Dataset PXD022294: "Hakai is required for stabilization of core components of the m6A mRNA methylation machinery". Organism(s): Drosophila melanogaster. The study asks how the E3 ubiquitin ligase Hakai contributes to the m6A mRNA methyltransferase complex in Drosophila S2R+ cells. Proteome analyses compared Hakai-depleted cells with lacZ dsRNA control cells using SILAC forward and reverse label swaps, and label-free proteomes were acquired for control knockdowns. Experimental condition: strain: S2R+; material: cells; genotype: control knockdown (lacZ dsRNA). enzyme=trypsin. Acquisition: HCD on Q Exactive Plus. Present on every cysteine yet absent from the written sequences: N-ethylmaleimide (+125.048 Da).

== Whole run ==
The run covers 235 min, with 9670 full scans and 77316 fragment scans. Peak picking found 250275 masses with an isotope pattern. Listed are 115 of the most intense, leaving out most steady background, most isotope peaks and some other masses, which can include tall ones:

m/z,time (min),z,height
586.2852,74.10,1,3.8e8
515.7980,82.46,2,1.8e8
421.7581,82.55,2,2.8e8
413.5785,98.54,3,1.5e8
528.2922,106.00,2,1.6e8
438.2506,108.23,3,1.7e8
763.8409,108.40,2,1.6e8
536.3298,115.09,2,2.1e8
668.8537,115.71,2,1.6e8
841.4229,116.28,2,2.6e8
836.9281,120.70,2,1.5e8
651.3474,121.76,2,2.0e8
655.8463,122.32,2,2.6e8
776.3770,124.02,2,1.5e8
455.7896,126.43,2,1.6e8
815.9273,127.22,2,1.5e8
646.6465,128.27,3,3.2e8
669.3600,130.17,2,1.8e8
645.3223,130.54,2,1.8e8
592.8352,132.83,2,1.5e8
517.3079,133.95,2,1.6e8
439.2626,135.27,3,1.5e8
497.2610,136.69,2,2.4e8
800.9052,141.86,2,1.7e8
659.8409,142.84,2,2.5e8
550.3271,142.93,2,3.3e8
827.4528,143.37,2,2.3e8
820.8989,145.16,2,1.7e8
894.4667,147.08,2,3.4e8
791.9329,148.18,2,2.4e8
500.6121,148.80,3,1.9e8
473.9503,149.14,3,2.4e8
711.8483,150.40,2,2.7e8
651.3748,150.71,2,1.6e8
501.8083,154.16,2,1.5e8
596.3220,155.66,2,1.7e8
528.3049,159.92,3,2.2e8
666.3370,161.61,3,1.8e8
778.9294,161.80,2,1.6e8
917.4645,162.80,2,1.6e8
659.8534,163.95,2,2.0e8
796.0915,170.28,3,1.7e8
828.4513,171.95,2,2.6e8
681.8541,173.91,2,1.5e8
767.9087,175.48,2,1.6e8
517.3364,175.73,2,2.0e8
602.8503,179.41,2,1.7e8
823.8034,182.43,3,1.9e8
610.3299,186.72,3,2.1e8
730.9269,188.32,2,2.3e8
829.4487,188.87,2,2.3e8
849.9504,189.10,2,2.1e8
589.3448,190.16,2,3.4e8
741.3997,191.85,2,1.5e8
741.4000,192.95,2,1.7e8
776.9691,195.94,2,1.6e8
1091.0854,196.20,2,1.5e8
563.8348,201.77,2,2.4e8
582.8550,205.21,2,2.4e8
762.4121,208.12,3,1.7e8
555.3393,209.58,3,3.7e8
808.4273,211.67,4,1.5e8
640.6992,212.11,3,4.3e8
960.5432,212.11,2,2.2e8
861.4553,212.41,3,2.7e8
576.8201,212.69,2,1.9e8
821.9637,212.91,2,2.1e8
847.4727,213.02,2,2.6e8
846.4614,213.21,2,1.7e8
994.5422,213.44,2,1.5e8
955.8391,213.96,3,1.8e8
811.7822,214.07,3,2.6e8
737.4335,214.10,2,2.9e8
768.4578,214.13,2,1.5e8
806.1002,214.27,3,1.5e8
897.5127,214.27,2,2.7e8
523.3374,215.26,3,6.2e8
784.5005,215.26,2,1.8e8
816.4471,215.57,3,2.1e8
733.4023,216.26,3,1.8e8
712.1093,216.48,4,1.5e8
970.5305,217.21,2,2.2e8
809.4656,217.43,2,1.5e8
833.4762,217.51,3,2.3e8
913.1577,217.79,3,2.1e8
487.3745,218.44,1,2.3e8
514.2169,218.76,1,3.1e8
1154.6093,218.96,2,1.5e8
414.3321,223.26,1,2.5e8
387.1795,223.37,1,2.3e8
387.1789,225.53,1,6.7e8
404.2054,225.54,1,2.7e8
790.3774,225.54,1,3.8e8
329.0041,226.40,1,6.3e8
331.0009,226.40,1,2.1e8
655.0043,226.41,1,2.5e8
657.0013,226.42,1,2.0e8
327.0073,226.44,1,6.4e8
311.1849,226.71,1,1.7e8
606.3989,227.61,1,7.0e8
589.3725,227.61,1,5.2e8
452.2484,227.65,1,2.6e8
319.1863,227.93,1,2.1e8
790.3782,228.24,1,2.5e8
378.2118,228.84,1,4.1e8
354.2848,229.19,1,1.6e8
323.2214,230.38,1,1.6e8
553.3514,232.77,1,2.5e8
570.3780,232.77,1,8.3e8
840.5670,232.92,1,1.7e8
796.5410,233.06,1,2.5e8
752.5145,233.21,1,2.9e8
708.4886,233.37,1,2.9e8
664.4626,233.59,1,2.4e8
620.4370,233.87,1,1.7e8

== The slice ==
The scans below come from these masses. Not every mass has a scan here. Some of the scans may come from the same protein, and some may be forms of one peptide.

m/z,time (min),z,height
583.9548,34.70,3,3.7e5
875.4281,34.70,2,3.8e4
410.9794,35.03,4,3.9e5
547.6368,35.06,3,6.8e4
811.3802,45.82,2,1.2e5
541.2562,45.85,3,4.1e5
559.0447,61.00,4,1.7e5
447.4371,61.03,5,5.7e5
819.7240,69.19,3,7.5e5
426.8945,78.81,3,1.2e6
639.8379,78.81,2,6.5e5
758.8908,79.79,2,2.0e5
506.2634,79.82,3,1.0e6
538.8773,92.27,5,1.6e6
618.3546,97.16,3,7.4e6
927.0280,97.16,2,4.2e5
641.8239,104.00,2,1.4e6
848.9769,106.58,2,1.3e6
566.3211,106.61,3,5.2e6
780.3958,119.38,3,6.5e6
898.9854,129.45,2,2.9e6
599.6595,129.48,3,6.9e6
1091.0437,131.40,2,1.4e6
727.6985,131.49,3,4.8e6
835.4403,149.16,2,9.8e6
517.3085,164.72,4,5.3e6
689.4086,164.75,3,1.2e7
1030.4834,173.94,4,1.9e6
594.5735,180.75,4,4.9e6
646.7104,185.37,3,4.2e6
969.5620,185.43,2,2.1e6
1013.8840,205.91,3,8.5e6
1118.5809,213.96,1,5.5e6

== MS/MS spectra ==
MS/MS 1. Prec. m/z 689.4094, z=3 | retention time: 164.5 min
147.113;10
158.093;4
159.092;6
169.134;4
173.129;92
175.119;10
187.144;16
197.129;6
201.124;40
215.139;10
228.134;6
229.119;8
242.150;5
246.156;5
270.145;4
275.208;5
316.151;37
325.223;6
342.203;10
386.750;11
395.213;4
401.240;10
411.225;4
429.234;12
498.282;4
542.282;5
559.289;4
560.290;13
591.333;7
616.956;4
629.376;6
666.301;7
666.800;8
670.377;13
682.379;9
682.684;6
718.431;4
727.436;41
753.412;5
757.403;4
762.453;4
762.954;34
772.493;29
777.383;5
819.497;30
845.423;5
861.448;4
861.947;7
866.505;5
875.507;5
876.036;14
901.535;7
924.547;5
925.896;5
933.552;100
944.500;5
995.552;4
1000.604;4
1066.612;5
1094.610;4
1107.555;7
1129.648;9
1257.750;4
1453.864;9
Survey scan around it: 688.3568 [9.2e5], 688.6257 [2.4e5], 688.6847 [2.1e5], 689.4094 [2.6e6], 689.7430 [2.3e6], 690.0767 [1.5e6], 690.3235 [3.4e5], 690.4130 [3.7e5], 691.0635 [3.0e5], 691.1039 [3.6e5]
First choice: TVDILAPVKEVEPSLSIKK (99%)
Ions assigned:
  147.113 y1
  169.134 int PV-CO
  173.129 a2
  197.129 int PV
  201.124 b2
  229.119 int DI
  275.208 y2
  316.151 b3
  325.223 int PVK
  342.203 int DIL
  386.750 y7²⁺
  401.240 a4
  411.225 b4-H2O
  429.234 b4
  629.376 y11²⁺
  682.379 int PVKEVE
  718.431 y13-H2O²⁺
  727.436 y13²⁺
  762.954 y14²⁺
  772.493 y7
  819.497 y15²⁺
  876.036 y16²⁺
  901.535 y8
  924.547 y17-H2O²⁺
  933.552 y17²⁺
  1000.604 y9
  1066.612 b10
  1129.648 y10
  1257.750 y11
  1453.864 y13

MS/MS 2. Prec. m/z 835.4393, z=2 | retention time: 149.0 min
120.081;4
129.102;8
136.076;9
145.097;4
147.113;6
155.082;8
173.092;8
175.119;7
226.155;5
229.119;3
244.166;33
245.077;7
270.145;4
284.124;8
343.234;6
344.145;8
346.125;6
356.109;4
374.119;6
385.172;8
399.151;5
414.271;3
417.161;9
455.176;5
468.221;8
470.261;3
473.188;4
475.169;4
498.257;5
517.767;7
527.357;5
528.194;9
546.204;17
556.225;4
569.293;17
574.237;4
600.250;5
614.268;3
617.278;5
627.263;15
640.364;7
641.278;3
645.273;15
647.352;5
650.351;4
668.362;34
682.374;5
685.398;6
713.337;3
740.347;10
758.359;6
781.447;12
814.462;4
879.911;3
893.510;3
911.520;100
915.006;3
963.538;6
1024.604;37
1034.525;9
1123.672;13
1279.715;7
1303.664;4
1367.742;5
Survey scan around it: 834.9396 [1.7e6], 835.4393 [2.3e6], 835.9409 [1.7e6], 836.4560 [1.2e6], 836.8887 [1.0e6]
First choice: ATEDEVLPTADLAVPK picked at isotope +1 (99%)
Ions assigned:
  129.102 y1-H2O
  145.097 a2
  147.113 y1
  155.082 b2-H2O
  173.092 b2
  226.155 y2-H2O
  229.119 int EV
  244.166 y2
  245.077 int ED
  270.145 int PTA
  284.124 b3-H2O
  343.234 y3
  344.145 int DEV
  346.125 int TED
  356.109 int EDE-H2O
  374.119 int EDE
  385.172 int PTAD
  399.151 b4-H2O
  414.271 y4
  417.161 b4
  473.188 int EDEV
  475.169 int TEDE
  498.257 int PTADL
  527.357 y5
  528.194 b5-H2O
  546.204 b5
  569.293 int PTADLA
  617.278 a6
  627.263 b6-H2O
  645.273 b6
  740.347 b7-H2O
  758.359 b7
  814.462 y8
  893.510 y9-H2O
  911.520 y9
  1024.604 y10
  1123.672 y11
  1367.742 y13

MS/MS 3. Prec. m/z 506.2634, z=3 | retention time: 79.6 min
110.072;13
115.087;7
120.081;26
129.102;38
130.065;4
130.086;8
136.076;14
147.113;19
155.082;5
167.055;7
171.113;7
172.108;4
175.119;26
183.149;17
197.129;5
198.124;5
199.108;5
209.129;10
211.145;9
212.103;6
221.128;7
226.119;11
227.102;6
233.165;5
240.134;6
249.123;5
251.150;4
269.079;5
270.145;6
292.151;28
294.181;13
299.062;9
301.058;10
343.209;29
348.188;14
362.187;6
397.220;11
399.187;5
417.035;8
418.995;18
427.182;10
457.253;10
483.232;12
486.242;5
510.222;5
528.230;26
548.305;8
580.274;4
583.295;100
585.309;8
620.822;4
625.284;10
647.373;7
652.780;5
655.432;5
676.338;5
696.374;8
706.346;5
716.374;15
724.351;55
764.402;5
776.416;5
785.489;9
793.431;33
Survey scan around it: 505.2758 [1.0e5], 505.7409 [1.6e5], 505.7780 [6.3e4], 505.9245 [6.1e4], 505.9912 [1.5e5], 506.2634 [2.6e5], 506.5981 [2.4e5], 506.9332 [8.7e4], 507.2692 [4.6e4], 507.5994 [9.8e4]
First choice: TPAEEPVPLPSHSR (99%)
Ions assigned:
  110.072 imm(H)
  171.113 a2
  175.119 y1
  183.149 int PL-CO
  197.129 int PV
  199.108 b2
  211.145 int PL
  227.102 int EP
  270.145 b3
  292.151 y5²⁺
  294.181 int PVP
  397.220 y7²⁺
  399.187 b4
  427.182 int PAEE
  486.242 y4
  510.222 b5-H2O
  528.230 b5
  583.295 y5
  625.284 b6
  696.374 y6
  706.346 b7-H2O
  724.351 b7
  793.431 y7

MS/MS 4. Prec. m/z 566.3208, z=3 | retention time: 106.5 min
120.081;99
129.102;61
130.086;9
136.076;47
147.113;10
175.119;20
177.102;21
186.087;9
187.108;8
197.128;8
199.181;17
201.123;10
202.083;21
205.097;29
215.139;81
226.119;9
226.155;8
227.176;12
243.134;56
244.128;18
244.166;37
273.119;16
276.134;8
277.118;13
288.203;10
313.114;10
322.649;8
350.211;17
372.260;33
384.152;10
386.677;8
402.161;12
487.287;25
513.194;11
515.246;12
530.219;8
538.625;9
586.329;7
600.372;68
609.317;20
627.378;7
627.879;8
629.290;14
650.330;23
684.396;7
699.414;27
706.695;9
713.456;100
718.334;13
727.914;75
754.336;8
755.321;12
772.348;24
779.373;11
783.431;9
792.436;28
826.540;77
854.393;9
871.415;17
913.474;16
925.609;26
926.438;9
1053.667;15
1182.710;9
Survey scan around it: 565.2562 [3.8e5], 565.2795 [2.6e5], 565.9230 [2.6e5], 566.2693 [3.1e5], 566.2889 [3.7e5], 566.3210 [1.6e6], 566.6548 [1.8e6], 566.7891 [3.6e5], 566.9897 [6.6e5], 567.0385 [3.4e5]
First choice: IESNAEQVIIIDKPK (99%)
Ions assigned:
  129.102 y1-H2O
  130.086 y1-NH3
  147.113 y1
  186.087 int NA
  199.181 int II-CO
  202.083 int SN
  215.139 a2
  226.155 y2-H2O
  227.176 int II
  243.134 b2
  244.128 int DK
  244.166 y2
  273.119 int SNA
  372.260 y3
  402.161 int ESNA
  487.287 y4
  515.246 b5
  600.372 y5
  627.378 y11²⁺
  627.879 y11²⁺ isotope
  684.396 y12²⁺
  713.456 y6
  727.914 y13²⁺
  754.336 b7-H2O
  755.321 b7-NH3
  772.348 b7
  783.431 y14-H2O²⁺
  792.436 y14²⁺
  826.540 y7
  854.393 b8-NH3
  871.415 b8
  925.609 y8
  1053.667 y9
  1182.710 y10

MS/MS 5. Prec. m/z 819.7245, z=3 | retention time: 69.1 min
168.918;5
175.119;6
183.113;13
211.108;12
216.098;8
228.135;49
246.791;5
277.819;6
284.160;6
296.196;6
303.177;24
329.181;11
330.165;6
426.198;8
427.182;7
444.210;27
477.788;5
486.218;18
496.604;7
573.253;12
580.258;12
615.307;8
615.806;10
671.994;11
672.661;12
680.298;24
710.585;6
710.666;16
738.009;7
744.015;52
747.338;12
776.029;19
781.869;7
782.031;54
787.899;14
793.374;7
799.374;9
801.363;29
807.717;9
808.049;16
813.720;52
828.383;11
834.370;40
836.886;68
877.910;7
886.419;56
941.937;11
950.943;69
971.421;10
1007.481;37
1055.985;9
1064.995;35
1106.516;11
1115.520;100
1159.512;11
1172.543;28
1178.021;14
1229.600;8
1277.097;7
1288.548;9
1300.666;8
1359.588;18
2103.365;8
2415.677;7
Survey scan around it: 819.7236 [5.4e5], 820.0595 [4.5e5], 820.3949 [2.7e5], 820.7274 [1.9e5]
First choice: INTDLEVANKAESTHSNNSEQR (99%)
Ions assigned:
  175.119 y1
  211.108 b2-NH3
  216.098 int NT
  228.135 b2
  303.177 y2
  329.181 b3
  330.165 int TDL
  426.198 b4-H2O
  427.182 b4-NH3
  444.210 b4
  486.218 y8²⁺
  580.258 y10²⁺
  680.298 y12²⁺
  744.015 y20³⁺
  747.338 y6
  782.031 y21³⁺
  801.363 y14²⁺
  813.720 prec-H2O³⁺
  834.370 y7
  836.886 y15²⁺
  877.910 y16-NH3²⁺
  886.419 y16²⁺
  941.937 y17-H2O²⁺
  950.943 y17²⁺
  971.421 y8
  1007.481 y18²⁺
  1055.985 y19-H2O²⁺
  1064.995 y19²⁺
  1106.516 y20-H2O²⁺
  1115.520 y20²⁺
  1159.512 y10
  1172.543 y21²⁺
  1288.548 y11
  1359.588 y12

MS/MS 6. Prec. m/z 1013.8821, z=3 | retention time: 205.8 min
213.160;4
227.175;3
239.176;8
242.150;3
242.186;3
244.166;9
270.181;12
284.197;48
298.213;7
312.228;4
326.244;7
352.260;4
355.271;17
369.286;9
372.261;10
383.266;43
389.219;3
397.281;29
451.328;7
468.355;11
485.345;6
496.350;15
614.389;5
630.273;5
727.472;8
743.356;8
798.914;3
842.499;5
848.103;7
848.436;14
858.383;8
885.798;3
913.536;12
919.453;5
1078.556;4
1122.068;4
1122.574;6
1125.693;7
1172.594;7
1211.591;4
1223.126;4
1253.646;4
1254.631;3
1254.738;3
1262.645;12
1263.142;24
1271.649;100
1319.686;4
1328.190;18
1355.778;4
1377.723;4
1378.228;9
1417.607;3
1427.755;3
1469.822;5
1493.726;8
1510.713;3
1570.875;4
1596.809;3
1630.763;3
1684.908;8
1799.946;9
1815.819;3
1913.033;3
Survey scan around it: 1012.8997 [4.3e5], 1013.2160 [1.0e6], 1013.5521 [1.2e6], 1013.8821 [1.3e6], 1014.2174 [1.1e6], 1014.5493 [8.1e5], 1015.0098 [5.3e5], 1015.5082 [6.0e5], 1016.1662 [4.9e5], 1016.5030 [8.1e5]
First choice: LAVVLPTTSNEIDNTNTEIVADLEIKPK picked at isotope +2 (99%)
Ions assigned:
  213.160 int VL
  242.186 int IK
  244.166 y2
  270.181 int AVV
  284.197 b3
  312.228 int VVL
  355.271 a4
  372.261 y3
  383.266 b4
  468.355 a5
  485.345 y4
  496.350 b5
  614.389 y5
  630.273 int PTTSNE
  727.472 y6
  842.499 y7
  913.536 y8
  1078.556 y19²⁺
  1122.068 y20²⁺
  1122.574 y20²⁺ isotope
  1125.693 y10
  1172.594 y21²⁺
  1223.126 y22²⁺
  1254.738 y11
  1262.645 y23-H2O²⁺
  1263.142 y23-NH3²⁺
  1271.649 y23²⁺
  1319.686 y24-NH3²⁺
  1328.190 y24²⁺
  1355.778 y12
  1377.723 y25²⁺
  1378.228 y25²⁺ isotope
  1469.822 y13
  1570.875 y14
  1684.908 y15
  1799.946 y16
  1913.033 y17

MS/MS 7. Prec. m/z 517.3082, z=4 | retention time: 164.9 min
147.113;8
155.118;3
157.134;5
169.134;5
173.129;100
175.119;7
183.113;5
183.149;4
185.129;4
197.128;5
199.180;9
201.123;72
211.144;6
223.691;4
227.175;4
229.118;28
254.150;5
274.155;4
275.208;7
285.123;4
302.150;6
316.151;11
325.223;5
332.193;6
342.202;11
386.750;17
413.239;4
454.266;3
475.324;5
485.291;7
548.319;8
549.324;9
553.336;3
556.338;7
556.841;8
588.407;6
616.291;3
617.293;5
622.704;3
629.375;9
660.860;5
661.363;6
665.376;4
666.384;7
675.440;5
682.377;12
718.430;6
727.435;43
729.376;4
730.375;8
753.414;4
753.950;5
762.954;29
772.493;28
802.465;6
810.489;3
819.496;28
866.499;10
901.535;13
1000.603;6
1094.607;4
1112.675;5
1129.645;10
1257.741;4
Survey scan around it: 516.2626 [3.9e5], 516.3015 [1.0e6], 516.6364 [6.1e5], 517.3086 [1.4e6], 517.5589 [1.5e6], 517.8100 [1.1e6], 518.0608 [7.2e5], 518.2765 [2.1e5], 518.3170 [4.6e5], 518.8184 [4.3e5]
The same neutral mass as scan 1, in a different charge state and at about the same time. Shared peaks include that scan's y8, y9, y10, y11, y11²⁺, y13²⁺, y14²⁺ and y15²⁺.
First choice: TVDILAPVKEVEPSLSIKK (99%)
Ions assigned:
  147.113 y1
  157.134 int LA-CO
  169.134 int PV-CO
  173.129 a2
  183.113 b2-H2O
  185.129 int LA
  197.128 int PV
  199.180 int IL-CO
  201.123 b2
  227.175 int IL
  229.118 int DI
  275.208 y2
  316.151 b3
  325.223 int PVK
  342.202 int DIL
  386.750 y7²⁺
  413.239 int DILA
  454.266 int PVKE
  475.324 y4
  485.291 y13³⁺
  553.336 int PVKEV
  588.407 y5
  622.704 y17³⁺
  629.375 y11²⁺
  675.440 y6
  682.377 int PVKEVE
  718.430 y13-H2O²⁺
  727.435 y13²⁺
  753.950 y14-H2O²⁺
  762.954 y14²⁺
  772.493 y7
  810.489 y15-H2O²⁺
  819.496 y15²⁺
  901.535 y8
  1000.603 y9
  1129.645 y10
  1257.741 y11

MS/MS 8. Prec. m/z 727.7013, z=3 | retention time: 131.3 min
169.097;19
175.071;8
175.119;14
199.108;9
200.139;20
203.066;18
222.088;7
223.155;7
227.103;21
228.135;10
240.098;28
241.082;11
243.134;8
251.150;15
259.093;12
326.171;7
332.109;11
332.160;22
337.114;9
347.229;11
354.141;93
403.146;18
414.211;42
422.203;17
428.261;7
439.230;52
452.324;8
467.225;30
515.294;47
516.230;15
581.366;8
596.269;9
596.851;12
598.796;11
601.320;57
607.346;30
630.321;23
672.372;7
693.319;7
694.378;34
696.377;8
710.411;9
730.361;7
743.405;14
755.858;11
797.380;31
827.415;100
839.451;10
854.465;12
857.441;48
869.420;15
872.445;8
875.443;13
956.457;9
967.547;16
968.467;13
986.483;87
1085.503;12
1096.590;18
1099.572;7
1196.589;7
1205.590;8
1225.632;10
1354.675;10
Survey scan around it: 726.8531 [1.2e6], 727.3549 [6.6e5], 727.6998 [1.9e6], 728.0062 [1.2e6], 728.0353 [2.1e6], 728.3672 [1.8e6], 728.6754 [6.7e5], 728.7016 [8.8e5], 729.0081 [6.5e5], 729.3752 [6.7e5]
First choice: SDEALKPILEEEPEPEVEK (99%)
Ions assigned:
  175.071 a2
  203.066 b2
  326.171 int PEV
  332.109 b3
  403.146 b4
  414.211 y7²⁺
  452.324 int LKPI
  516.230 b5
  601.320 y5
  730.361 y6
  827.415 y7
  854.465 b8
  956.457 y8
  967.547 b9
  1085.503 y9
  1096.590 b10
  1225.632 b11
  1354.675 b12
Probably co-isolated: GRPEEIDPSTCEIDPVSGR (3+, m/z 728.00): y1 175.119, y5 515.294, y6 630.321, y7 743.405, b7 797.380, y8 872.445

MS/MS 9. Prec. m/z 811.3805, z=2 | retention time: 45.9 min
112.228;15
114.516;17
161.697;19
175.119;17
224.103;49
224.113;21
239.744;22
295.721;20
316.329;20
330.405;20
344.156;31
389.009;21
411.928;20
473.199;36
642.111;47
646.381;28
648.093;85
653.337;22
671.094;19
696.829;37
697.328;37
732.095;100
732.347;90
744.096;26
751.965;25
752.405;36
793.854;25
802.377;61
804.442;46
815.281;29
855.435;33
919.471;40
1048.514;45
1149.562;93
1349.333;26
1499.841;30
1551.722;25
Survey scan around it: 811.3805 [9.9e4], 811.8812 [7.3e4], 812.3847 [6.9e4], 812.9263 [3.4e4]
First choice: ASANETEDASEKLEK (99%)
Ions assigned:
  344.156 b4
  473.199 b5
  646.381 y5
  696.829 y12²⁺
  697.328 y12²⁺ isotope
  732.347 y13²⁺
  802.377 prec-H2O²⁺
  804.442 y7
  919.471 y8
  1048.514 y9
  1149.562 y10

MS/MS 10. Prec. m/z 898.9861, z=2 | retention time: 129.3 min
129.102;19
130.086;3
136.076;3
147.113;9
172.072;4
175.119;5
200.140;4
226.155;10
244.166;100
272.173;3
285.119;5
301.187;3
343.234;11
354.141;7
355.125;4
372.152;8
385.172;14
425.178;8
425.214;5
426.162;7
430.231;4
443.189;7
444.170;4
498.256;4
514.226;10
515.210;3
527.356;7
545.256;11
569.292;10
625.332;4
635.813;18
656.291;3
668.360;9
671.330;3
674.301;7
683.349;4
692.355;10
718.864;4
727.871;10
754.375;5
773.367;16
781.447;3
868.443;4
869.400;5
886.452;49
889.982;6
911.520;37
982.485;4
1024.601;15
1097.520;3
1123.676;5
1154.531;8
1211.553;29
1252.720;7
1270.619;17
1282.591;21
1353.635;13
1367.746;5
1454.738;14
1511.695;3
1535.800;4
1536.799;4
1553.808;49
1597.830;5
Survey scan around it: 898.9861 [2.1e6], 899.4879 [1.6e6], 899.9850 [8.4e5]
First choice: KATEDEVLPTADLAVPK (99%)
Ions assigned:
  129.102 y1-H2O
  130.086 y1-NH3
  147.113 y1
  200.140 b2
  226.155 y2-H2O
  244.166 y2
  301.187 b3
  343.234 y3
  385.172 int PTAD
  430.231 b4
  498.256 int PTADL
  527.356 y5
  545.256 b5
  569.292 b11-H2O²⁺
  635.813 b12²⁺
  656.291 b6-H2O
  674.301 b6
  683.349 b13-H2O²⁺
  692.355 b13²⁺
  718.864 b14-H2O²⁺
  727.871 b14²⁺
  773.367 b7
  868.443 b8-H2O
  886.452 b8
  889.982 prec-H2O²⁺
  911.520 y9
  1024.601 y10
  1123.676 y11
  1252.720 y12
  1270.619 b12
  1367.746 y13
  1454.738 b14
  1535.800 b15-H2O
  1536.799 b15-H2O isotope
  1553.808 b15
  1597.830 y15

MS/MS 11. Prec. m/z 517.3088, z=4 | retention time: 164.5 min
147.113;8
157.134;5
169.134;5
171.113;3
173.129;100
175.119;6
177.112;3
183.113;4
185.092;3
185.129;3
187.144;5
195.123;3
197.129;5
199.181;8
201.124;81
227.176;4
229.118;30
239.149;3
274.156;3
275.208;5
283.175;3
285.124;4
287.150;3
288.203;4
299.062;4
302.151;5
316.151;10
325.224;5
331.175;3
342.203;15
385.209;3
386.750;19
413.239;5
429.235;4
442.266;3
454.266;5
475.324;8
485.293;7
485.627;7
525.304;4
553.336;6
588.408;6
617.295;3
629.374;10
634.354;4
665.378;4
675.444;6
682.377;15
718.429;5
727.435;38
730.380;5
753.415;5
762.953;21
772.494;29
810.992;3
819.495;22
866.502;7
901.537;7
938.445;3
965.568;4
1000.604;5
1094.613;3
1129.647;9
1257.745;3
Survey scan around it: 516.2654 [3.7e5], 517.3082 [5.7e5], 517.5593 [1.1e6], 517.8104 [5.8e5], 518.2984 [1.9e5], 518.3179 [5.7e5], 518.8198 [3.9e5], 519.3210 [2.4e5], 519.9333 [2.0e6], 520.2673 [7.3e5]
Same neutral mass as scan 1, in a different charge state and at about the same time. Shared peaks include scan 1's y8, y9, y10, y11, y11²⁺, y13²⁺, y14²⁺ and y15²⁺.
First choice: TVDILAPVKEVEPSLSIKK (99%)
Ions assigned:
  147.113 y1
  157.134 int LA-CO
  169.134 int PV-CO
  173.129 a2
  183.113 b2-H2O
  185.092 int PS
  185.129 int LA
  197.129 int PV
  199.181 int IL-CO
  201.124 b2
  227.176 int IL
  229.118 int DI
  275.208 y2
  316.151 b3
  325.224 int PVK
  342.203 int DIL
  385.209 int PSLS
  386.750 y7²⁺
  413.239 int DILA
  429.235 b4
  442.266 y8-H2O²⁺
  454.266 int PVKE
  475.324 y4
  485.293 y13³⁺
  485.627 y13³⁺ isotope
  553.336 int PVKEV
  588.408 y5
  629.374 y11²⁺
  675.444 y6
  682.377 int PVKEVE
  718.429 y13-H2O²⁺
  727.435 y13²⁺
  762.953 y14²⁺
  772.494 y7
  819.495 y15²⁺
  901.537 y8
  1000.604 y9
  1129.647 y10
  1257.745 y11

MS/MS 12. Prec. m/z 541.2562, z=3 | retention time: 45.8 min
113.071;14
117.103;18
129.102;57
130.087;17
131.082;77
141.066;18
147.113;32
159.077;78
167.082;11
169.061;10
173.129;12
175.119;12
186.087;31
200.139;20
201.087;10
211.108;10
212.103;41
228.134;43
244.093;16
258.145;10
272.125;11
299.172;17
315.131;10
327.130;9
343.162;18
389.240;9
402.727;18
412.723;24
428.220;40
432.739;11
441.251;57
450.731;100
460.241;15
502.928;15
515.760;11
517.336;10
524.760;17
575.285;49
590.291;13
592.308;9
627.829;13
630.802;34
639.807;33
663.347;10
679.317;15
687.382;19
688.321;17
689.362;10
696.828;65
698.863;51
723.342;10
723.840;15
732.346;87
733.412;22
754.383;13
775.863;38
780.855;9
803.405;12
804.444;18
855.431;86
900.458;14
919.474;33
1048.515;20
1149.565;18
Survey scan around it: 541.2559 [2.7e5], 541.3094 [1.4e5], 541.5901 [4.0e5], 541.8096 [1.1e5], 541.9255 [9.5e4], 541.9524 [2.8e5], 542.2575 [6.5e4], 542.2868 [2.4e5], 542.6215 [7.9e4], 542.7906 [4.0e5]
The same neutral mass as scan 9, at another charge and at about the same time. Recurring here: that scan's y7, y8, y9, y10, y12²⁺ and y13²⁺.
First choice: ASANETEDASEKLEK (99%)
Ions assigned:
  129.102 y1-H2O
  130.087 y1-NH3
  131.082 a2
  141.066 b2-H2O
  147.113 y1
  159.077 b2
  186.087 int AN
  212.103 b3-H2O
  244.093 int NE
  258.145 y2-H2O
  315.131 int ANE
  327.130 b4-NH3
  389.240 y3
  402.727 y7²⁺
  460.241 y8²⁺
  515.760 y9-H2O²⁺
  517.336 y4
  524.760 y9²⁺
  575.285 y10²⁺
  630.802 y11-H2O²⁺
  639.807 y11²⁺
  688.321 y12-NH3²⁺
  696.828 y12²⁺
  723.342 y13-H2O²⁺
  723.840 y13-NH3²⁺
  732.346 y13²⁺
  733.412 y6
  775.863 y14²⁺
  804.444 y7
  919.474 y8
  1048.515 y9
  1149.565 y10

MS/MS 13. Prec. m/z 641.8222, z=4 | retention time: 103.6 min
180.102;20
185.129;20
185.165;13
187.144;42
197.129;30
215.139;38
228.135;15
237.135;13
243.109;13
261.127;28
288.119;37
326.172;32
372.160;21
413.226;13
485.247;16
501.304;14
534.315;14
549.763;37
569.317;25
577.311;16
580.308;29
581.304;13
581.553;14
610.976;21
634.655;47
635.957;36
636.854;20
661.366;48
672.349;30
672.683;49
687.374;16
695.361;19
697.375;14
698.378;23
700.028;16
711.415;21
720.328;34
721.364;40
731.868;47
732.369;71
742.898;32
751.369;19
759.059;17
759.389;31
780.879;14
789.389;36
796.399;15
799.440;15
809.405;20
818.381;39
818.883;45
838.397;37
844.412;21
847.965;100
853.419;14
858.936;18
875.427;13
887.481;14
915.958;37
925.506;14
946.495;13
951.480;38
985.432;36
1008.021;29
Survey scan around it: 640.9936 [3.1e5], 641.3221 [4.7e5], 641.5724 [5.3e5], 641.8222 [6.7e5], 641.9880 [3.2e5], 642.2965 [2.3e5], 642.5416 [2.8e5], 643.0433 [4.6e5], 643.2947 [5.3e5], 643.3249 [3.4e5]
First choice: SAELM(ox)LANVEEHAKEDHLERPK picked at isotope +2 (90%)
Ions assigned:
  288.119 b3
  610.976 y15³⁺
  634.655 y16³⁺
  672.349 y17³⁺
  672.683 y17³⁺ isotope
  721.364 y18³⁺
  759.059 y19³⁺
  759.389 y19³⁺ isotope
  809.405 y13²⁺
  858.936 y14²⁺
  915.958 y15²⁺
  951.480 y16²⁺
  1008.021 y17²⁺

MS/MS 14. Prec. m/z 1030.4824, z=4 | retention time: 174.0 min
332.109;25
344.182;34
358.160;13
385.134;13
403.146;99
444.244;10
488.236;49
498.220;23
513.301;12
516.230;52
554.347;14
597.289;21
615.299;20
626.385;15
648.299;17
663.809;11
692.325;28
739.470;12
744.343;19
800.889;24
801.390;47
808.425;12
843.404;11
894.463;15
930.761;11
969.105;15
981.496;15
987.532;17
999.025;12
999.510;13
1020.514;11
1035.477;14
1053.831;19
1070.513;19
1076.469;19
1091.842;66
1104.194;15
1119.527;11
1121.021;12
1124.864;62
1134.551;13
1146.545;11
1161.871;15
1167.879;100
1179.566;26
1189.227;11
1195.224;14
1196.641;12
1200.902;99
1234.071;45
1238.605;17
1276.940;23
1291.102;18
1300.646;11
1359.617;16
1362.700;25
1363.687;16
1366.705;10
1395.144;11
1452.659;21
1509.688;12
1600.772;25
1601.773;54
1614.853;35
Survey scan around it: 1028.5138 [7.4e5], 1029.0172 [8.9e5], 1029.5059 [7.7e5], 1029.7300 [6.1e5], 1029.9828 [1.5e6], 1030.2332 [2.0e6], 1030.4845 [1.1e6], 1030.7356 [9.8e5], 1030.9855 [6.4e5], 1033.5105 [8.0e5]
First choice: ASEDIVEVNAAIDAHNPETALASVQEDHLNQADQEM(ox)PK picked at isotope +3 (45%); ASEDIVEVN(deam)AAIDAHNPETALASVQEDHLNQADQEM(ox)PK picked at isotope +2 (40%)
The 1 Da shift has two readings: isotope or deamidation.
Ions assigned (best match):
  332.109 int SED
  358.160 int EDI
  385.134 b4-H2O
  403.146 b4
  488.236 a5
  498.220 b5-H2O
  516.230 b5
  597.289 b6-H2O
  615.299 b6
  648.299 y5
  663.809 y11²⁺
  744.343 b7
  843.404 b8
  1053.831 y29³⁺
  1070.513 y19²⁺
  1076.469 y9
  1091.842 y30³⁺
  1121.021 y20²⁺
  1124.864 y31³⁺
  1167.879 y32³⁺
  1200.902 y33³⁺
  1234.071 y22²⁺
  1238.605 y34³⁺
  1276.940 y35³⁺
  1291.102 y23²⁺
  1359.617 y24²⁺
  1395.144 y25²⁺
  1452.659 y26²⁺

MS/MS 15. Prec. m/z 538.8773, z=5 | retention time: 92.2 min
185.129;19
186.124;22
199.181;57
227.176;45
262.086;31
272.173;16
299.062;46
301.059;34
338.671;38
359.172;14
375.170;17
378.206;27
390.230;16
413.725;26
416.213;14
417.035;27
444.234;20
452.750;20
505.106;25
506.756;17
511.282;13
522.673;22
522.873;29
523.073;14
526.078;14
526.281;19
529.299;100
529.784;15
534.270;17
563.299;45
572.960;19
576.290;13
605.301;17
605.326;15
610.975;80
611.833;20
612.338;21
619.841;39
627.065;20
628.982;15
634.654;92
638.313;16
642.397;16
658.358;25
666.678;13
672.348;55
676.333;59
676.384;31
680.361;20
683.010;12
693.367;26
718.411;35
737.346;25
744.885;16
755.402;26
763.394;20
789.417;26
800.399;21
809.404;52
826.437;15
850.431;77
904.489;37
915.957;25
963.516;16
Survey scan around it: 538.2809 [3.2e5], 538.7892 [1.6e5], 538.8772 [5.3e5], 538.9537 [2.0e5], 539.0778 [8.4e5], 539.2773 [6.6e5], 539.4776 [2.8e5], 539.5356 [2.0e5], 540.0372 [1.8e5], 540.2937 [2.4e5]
First choice: KSAELM(ox)LANVEEHAKEDHLERPK (99%)
Ions assigned:
  185.129 int LA
  338.671 b6²⁺
  390.230 y6²⁺
  416.213 b4
  526.078 prec-CH4SO⁵⁺
  526.281 prec-CH4SO⁵⁺ isotope
  529.299 b5
  572.960 y14³⁺
  610.975 y15³⁺
  611.833 y10²⁺
  612.338 b6-CH4SO
  634.654 y16³⁺
  642.397 y5
  672.348 y17³⁺
  676.333 b6
  680.361 y11²⁺
  744.885 y12²⁺
  789.417 b7
  800.399 y13-H2O²⁺
  809.404 y13²⁺
  850.431 y14-NH3²⁺
  915.957 y15²⁺

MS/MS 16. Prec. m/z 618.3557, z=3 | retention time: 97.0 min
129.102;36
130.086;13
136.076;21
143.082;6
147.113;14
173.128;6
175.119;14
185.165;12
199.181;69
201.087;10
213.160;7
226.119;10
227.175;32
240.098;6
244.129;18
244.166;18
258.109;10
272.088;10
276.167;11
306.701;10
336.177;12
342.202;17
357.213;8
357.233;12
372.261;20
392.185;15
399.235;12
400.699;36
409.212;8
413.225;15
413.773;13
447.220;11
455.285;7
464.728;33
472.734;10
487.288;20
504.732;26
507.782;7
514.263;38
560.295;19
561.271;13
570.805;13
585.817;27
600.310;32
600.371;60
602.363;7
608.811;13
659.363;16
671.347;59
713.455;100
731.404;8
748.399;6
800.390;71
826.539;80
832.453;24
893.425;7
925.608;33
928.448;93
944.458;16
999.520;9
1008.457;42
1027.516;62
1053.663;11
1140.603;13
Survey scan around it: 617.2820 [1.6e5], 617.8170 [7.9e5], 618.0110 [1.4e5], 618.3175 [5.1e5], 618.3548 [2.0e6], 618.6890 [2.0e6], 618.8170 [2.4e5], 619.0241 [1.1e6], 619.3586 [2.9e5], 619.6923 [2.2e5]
Relative to scan 4, this peptide measures about 156.10 Da heavier. Recurring here: that scan's y2, y3, y4, y5, y6, y7, y8 and y9. Shifted by that mass: that scan's b2 to 399.235 (b3 here), b5 to 671.347 (b6 here), b7 to 928.448 (b8 here), b8 to 1027.516 (b9 here).
First choice: RIESNAEQVIIIDKPK (99%)
Ions assigned:
  129.102 y1-H2O
  130.086 y1-NH3
  147.113 y1
  185.165 int VI-CO
  199.181 int II-CO
  201.087 int AE
  213.160 int VI
  227.175 int II
  240.098 int EQ-H2O
  244.129 int DK
  244.166 y2
  258.109 int EQ
  336.177 b6²⁺
  342.202 int IID
  357.213 int IDK
  357.233 y6²⁺
  372.261 y3
  392.185 b7-NH3²⁺
  399.235 b3
  400.699 b7²⁺
  413.773 y7²⁺
  455.285 int IIID
  464.728 b8²⁺
  487.288 y4
  514.263 b9²⁺
  570.805 b10²⁺
  600.310 b5
  600.371 y5
  671.347 b6
  713.455 y6
  800.390 b7
  826.539 y7
  925.608 y8
  928.448 b8
  999.520 a9
  1027.516 b9
  1053.663 y9
  1140.603 b10

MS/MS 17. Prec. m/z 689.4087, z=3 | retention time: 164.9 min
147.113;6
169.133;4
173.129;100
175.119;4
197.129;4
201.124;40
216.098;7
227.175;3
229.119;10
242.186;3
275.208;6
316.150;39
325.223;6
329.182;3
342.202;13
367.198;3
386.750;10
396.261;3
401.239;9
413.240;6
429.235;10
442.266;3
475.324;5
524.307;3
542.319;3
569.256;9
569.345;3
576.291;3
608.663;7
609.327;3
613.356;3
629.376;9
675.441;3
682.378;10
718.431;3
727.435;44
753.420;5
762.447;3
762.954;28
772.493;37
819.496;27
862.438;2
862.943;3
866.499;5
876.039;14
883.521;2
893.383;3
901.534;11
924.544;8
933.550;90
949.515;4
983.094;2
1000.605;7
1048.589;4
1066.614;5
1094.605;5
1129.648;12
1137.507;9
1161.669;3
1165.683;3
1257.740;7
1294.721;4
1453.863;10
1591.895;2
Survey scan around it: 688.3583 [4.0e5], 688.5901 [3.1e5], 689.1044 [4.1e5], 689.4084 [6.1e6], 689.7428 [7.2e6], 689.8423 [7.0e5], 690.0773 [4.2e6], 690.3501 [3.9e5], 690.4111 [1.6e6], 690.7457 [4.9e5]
The same neutral mass as scan 7, in a different charge state and at about the same time. The peaks in common include scan 7's y8, y9, y10, y11, y11²⁺, y13²⁺, y14²⁺ and y15²⁺.
First choice: TVDILAPVKEVEPSLSIKK (99%)
Ions assigned:
  147.113 y1
  169.133 int PV-CO
  173.129 a2
  197.129 int PV
  201.124 b2
  227.175 int IL
  229.119 int DI
  242.186 int IK
  275.208 y2
  316.150 b3
  325.223 int PVK
  342.202 int DIL
  386.750 y7²⁺
  396.261 int APVK
  401.239 a4
  413.240 int DILA
  429.235 b4
  442.266 y8-H2O²⁺
  475.324 y4
  524.307 b5-H2O
  542.319 b5
  613.356 b6
  629.376 y11²⁺
  675.441 y6
  682.378 int PVKEVE
  718.431 y13-H2O²⁺
  727.435 y13²⁺
  762.954 y14²⁺
  772.493 y7
  819.496 y15²⁺
  876.039 y16²⁺
  883.521 y8-H2O
  901.534 y8
  924.544 y17-H2O²⁺
  933.550 y17²⁺
  983.094 y18²⁺
  1000.605 y9
  1066.614 b10
  1129.648 y10
  1165.683 b11
  1257.740 y11
  1294.721 b12
  1453.863 y13
  1591.895 b15

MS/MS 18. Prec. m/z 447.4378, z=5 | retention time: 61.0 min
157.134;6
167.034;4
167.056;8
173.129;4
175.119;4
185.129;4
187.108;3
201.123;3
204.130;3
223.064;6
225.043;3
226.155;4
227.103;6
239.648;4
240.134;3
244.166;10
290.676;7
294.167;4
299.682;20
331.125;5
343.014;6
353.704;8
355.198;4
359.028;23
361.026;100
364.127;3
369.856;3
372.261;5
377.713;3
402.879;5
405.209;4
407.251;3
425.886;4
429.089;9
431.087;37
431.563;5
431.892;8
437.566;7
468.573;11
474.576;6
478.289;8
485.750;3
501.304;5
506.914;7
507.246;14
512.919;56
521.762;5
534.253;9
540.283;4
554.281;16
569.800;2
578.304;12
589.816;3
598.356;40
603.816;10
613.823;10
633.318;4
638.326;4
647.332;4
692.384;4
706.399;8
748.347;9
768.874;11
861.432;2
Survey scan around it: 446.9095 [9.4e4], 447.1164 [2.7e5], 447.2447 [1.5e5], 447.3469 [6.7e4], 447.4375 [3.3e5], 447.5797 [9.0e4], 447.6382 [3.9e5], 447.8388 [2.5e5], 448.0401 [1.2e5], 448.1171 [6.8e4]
First choice: GRKPSLDTDHVSQDVPEKPK (99%)
Ions assigned:
  226.155 y2-H2O
  244.166 y2
  290.676 y5-H2O²⁺
  299.682 y5²⁺
  331.125 int SQD
  355.198 int PEK
  369.856 b10³⁺
  372.261 y3
  377.713 b7²⁺
  402.879 b11³⁺
  431.892 b12³⁺
  474.576 b13³⁺
  485.750 b9²⁺
  501.304 y4
  512.919 b14³⁺
  554.281 b10²⁺
  598.356 y5
  603.816 b11²⁺
  638.326 b12-H2O²⁺
  647.332 b12²⁺
  768.874 b14²⁺

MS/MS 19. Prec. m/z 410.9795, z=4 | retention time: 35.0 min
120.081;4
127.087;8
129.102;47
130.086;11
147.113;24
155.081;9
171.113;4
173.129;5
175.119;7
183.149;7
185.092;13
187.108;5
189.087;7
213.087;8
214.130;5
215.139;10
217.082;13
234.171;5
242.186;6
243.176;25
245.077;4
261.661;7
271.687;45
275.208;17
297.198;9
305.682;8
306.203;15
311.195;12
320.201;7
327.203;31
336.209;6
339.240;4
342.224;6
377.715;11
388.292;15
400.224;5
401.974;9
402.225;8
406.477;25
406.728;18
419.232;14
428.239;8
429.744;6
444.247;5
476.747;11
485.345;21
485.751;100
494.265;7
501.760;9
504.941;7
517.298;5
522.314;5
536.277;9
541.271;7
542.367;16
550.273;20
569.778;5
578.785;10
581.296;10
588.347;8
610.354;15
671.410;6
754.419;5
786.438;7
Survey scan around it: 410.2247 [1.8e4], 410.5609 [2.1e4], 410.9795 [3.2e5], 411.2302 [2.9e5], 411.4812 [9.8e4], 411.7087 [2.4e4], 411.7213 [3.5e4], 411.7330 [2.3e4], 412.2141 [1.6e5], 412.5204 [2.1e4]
First choice: GRKPTVDTDEGPIKK (99%)
Ions assigned:
  127.087 int GP-CO
  129.102 y1-H2O
  130.086 y1-NH3
  147.113 y1
  155.081 int GP
  189.087 int DT-CO
  214.130 b2
  217.082 int DT
  242.186 int IK
  243.176 y4²⁺
  245.077 int DE
  261.661 b5-H2O²⁺
  271.687 y5²⁺
  275.208 y2
  311.195 b6-H2O²⁺
  320.201 b6²⁺
  327.203 y6-H2O²⁺
  336.209 y6²⁺
  339.240 int PIK
  342.224 b3
  377.715 b7²⁺
  388.292 y3
  406.477 prec-H2O⁴⁺
  406.728 prec-NH3⁴⁺
  419.232 b8-H2O²⁺
  428.239 b8²⁺
  444.247 y8²⁺
  476.747 b9-H2O²⁺
  485.345 y4
  485.751 b9²⁺
  501.760 y9²⁺
  522.314 b5-H2O
  541.271 b10-H2O²⁺
  542.367 y5
  550.273 b10²⁺
  569.778 b11-H2O²⁺
  578.785 b11²⁺
  671.410 y6
  754.419 b7
  786.438 y7

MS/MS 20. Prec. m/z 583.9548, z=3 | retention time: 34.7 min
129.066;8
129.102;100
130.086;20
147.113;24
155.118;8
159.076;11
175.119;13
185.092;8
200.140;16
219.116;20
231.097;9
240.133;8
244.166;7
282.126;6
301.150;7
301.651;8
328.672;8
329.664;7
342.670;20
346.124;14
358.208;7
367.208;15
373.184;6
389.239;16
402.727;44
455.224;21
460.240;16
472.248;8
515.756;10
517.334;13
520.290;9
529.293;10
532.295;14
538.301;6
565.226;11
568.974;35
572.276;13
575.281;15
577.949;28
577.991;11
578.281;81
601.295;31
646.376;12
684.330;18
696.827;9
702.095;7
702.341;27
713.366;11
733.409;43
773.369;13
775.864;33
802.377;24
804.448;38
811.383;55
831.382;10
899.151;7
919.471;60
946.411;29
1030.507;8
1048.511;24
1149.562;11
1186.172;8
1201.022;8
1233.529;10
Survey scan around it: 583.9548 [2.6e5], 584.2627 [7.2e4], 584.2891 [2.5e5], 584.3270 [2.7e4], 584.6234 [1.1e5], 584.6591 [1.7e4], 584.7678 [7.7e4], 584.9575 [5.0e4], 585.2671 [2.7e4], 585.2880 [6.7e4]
Against scan 12, the neutral mass is about 128.10 Da heavier. The peaks in common include scan 12's y7²⁺, y8, y8²⁺, y9, y10, y10²⁺, y12²⁺ and y14²⁺.
First choice: KASANETEDASEKLEK (99%)
Ions assigned:
  129.102 y1-H2O
  130.086 y1-NH3
  147.113 y1
  159.076 int AS
  200.140 b2
  231.097 int ET
  301.150 b6²⁺
  342.670 b7-H2O²⁺
  346.124 int TED
  358.208 b4
  367.208 y6²⁺
  389.239 y3
  402.727 y7²⁺
  455.224 b5-NH3
  460.240 y8²⁺
  472.248 b5
  515.756 y9-H2O²⁺
  517.334 y4
  575.281 y10²⁺
  577.949 prec-H2O³⁺
  578.281 prec-NH3³⁺
  601.295 b6
  646.376 y5
  684.330 b7-H2O
  696.827 y12²⁺
  702.341 b7
  733.409 y6
  775.864 y14²⁺
  802.377 b15²⁺
  804.448 y7
  811.383 y15²⁺
  831.382 b8
  919.471 y8
  946.411 b9
  1030.507 y9-H2O
  1048.511 y9
  1149.562 y10
  1233.529 b12

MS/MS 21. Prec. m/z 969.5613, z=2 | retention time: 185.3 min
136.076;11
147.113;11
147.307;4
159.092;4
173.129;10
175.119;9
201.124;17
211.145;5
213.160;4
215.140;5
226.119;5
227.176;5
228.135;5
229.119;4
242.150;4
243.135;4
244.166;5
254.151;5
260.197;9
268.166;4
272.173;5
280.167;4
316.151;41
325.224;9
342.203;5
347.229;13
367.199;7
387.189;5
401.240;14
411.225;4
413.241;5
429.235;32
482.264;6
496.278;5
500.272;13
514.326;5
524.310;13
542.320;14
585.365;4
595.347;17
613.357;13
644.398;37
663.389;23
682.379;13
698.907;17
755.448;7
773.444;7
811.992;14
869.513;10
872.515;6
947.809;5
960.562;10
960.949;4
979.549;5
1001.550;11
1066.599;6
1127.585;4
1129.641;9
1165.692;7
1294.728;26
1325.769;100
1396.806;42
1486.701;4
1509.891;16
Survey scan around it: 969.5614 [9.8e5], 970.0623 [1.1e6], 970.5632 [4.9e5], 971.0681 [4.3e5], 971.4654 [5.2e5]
Compared with scan 7, the neutral mass is about 128.10 Da lighter. The peaks in common include that scan's b2, b3 and y1. Shifted by that mass: scan 7's y4 to 347.229 (y3 here), y7 to 644.398 (y6 here), y8 to 773.444 (y7 here), y9 to 872.515 (y8 here), y10 to 1001.550 (y9 here).
First choice: TVDILAPVKEVEPSLSIK (99%)
Ions assigned:
  147.113 y1
  173.129 a2
  201.124 b2
  227.176 int IL
  229.119 int DI
  260.197 y2
  268.166 int APV
  316.151 b3
  325.224 int PVK
  342.203 int DIL
  347.229 y3
  401.240 a4
  411.225 b4-H2O
  413.241 int DILA
  429.235 b4
  514.326 a5
  524.310 b5-H2O
  542.320 b5
  585.365 a6
  595.347 b6-H2O
  613.357 b6
  644.398 y6
  663.389 y12²⁺
  682.379 int PVKEVE
  698.907 y13²⁺
  755.448 y14²⁺
  773.444 y7
  811.992 y15²⁺
  869.513 y16²⁺
  872.515 y8
  960.562 prec-H2O²⁺
  1001.550 y9
  1129.641 y10
  1165.692 b11
  1294.728 b12
  1325.769 y12
  1396.806 y13
  1509.891 y14

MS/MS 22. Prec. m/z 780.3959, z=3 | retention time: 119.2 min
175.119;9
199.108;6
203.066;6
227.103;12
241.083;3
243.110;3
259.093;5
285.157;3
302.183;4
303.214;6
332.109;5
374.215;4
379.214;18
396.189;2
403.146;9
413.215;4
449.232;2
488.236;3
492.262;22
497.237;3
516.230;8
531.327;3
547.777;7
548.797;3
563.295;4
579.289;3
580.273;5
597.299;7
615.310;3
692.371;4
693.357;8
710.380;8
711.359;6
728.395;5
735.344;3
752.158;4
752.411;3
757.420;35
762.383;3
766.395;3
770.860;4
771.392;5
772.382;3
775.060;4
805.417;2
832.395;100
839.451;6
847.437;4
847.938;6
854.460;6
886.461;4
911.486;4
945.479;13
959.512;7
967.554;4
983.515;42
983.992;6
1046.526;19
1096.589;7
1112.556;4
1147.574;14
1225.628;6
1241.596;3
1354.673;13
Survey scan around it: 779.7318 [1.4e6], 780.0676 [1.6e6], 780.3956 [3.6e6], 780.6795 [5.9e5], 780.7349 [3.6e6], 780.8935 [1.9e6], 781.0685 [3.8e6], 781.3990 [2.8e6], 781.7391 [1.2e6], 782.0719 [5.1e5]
First choice: SDEALKPILEEEPEPEVEKR picked at isotope +2 (90%)
Ions assigned:
  175.119 y1
  199.108 int EP-CO
  203.066 b2
  227.103 int EP
  241.083 int EE-H2O
  259.093 int EE
  303.214 y2
  332.109 b3
  379.214 y6²⁺
  403.146 b4
  488.236 a5
  492.262 y8²⁺
  516.230 b5
  531.327 y4
  547.777 y9-H2O²⁺
  548.797 b10²⁺
  711.359 int PILEEE
  757.420 y6
  847.437 y14²⁺
  847.938 y14²⁺ isotope
  854.460 b8
  886.461 y7
  911.486 y15²⁺
  959.512 y16-NH3²⁺
  967.554 b9
  983.515 y8
  1096.589 b10
  1112.556 y9
  1225.628 b11
  1241.596 y10
  1354.673 b12

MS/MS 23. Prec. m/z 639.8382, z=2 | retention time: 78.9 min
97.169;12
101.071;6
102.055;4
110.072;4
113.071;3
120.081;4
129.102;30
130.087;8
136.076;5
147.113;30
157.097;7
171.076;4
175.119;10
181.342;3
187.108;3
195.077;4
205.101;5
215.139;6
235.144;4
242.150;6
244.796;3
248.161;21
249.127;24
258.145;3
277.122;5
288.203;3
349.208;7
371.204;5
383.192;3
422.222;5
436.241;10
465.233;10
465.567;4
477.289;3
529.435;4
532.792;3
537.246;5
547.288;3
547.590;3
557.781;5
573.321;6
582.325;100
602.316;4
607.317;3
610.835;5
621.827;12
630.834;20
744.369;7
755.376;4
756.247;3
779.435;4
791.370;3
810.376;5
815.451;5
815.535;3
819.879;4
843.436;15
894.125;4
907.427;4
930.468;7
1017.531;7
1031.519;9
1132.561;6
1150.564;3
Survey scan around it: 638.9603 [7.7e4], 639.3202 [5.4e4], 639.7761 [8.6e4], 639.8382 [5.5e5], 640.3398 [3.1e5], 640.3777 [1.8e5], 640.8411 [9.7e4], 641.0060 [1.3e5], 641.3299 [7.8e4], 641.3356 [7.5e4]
First choice: DVREPFVSTTK (99%)
Ions assigned:
  102.055 imm(E)
  120.081 imm(F)
  129.102 y1-H2O
  130.087 y1-NH3
  147.113 y1
  187.108 a2
  248.161 y2
  349.208 y3
  371.204 b3
  422.222 b7²⁺
  436.241 y4
  532.792 y9²⁺
  557.781 b10-H2O²⁺
  573.321 y10-H2O²⁺
  582.325 y10²⁺
  630.834 prec-H2O²⁺
  744.369 b6
  779.435 y7
  843.436 b7
  930.468 b8
  1031.519 b9
  1132.561 b10

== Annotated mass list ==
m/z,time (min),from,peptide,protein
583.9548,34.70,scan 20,KASANETEDASEKLEK,clone 1.14
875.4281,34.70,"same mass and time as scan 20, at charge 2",KASANETEDASEKLEK,clone 1.14
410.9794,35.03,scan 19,GRKPTVDTDEGPIKK,clone 1.14
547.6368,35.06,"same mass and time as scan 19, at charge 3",GRKPTVDTDEGPIKK,clone 1.14
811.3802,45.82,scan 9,ASANETEDASEKLEK,clone 1.14
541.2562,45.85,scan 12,ASANETEDASEKLEK,clone 1.14
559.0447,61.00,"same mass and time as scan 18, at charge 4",GRKPSLDTDHVSQDVPEKPK,clone 1.14
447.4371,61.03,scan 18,GRKPSLDTDHVSQDVPEKPK,clone 1.14
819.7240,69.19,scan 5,INTDLEVANKAESTHSNNSEQR,clone 1.14
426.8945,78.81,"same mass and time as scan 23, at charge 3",DVREPFVSTTK,clone 1.14
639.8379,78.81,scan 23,DVREPFVSTTK,clone 1.14
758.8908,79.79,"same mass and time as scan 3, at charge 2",TPAEEPVPLPSHSR,clone 1.14
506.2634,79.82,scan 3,TPAEEPVPLPSHSR,clone 1.14
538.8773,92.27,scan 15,KSAELM(ox)LANVEEHAKEDHLERPK,clone 1.14
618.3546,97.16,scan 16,RIESNAEQVIIIDKPK,clone 1.14
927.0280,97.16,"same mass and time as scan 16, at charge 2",RIESNAEQVIIIDKPK,clone 1.14
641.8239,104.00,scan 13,SAELM(ox)LANVEEHAKEDHLERPK picked at isotope +2,clone 1.14
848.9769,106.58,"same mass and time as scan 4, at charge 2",IESNAEQVIIIDKPK,clone 1.14
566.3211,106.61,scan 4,IESNAEQVIIIDKPK,clone 1.14
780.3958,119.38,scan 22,SDEALKPILEEEPEPEVEKR picked at isotope +2,clone 1.14
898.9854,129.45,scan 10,KATEDEVLPTADLAVPK,clone 1.14
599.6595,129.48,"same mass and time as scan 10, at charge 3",KATEDEVLPTADLAVPK,clone 1.14
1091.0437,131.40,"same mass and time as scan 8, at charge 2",SDEALKPILEEEPEPEVEK,clone 1.14
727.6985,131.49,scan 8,SDEALKPILEEEPEPEVEK,clone 1.14
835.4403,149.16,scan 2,ATEDEVLPTADLAVPK picked at isotope +1,clone 1.14
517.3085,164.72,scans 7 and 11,TVDILAPVKEVEPSLSIKK,clone 1.14
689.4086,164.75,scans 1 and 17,TVDILAPVKEVEPSLSIKK,clone 1.14
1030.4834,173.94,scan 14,ASEDIVEVNAAIDAHNPETALASVQEDHLNQADQEM(ox)PK picked at isotope +3 (uncertain),clone 1.14
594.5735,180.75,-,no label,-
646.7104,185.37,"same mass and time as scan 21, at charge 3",TVDILAPVKEVEPSLSIK,clone 1.14
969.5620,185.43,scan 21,TVDILAPVKEVEPSLSIK,clone 1.14
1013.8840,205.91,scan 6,LAVVLPTTSNEIDNTNTEIVADLEIKPK picked at isotope +2,clone 1.14
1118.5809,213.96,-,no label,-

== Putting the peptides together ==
- Scans 1, 2, 3, 4, 5, 6, 7, 8, 9, 10, 11, 12, 13, 14, 15, 16, 17, 18, 19, 20, 21, 22 and 23: 19 peptides of Titin (clone 1.14, B7Z0I8). These scans cover residues 2516-2550, 2571-2603, 2635-2650, 2664-2691, 2712-2730, 2787-2824, 2829-2851, 2854-2873, 2962-2990 and 2995-3011 of its 3441 residues.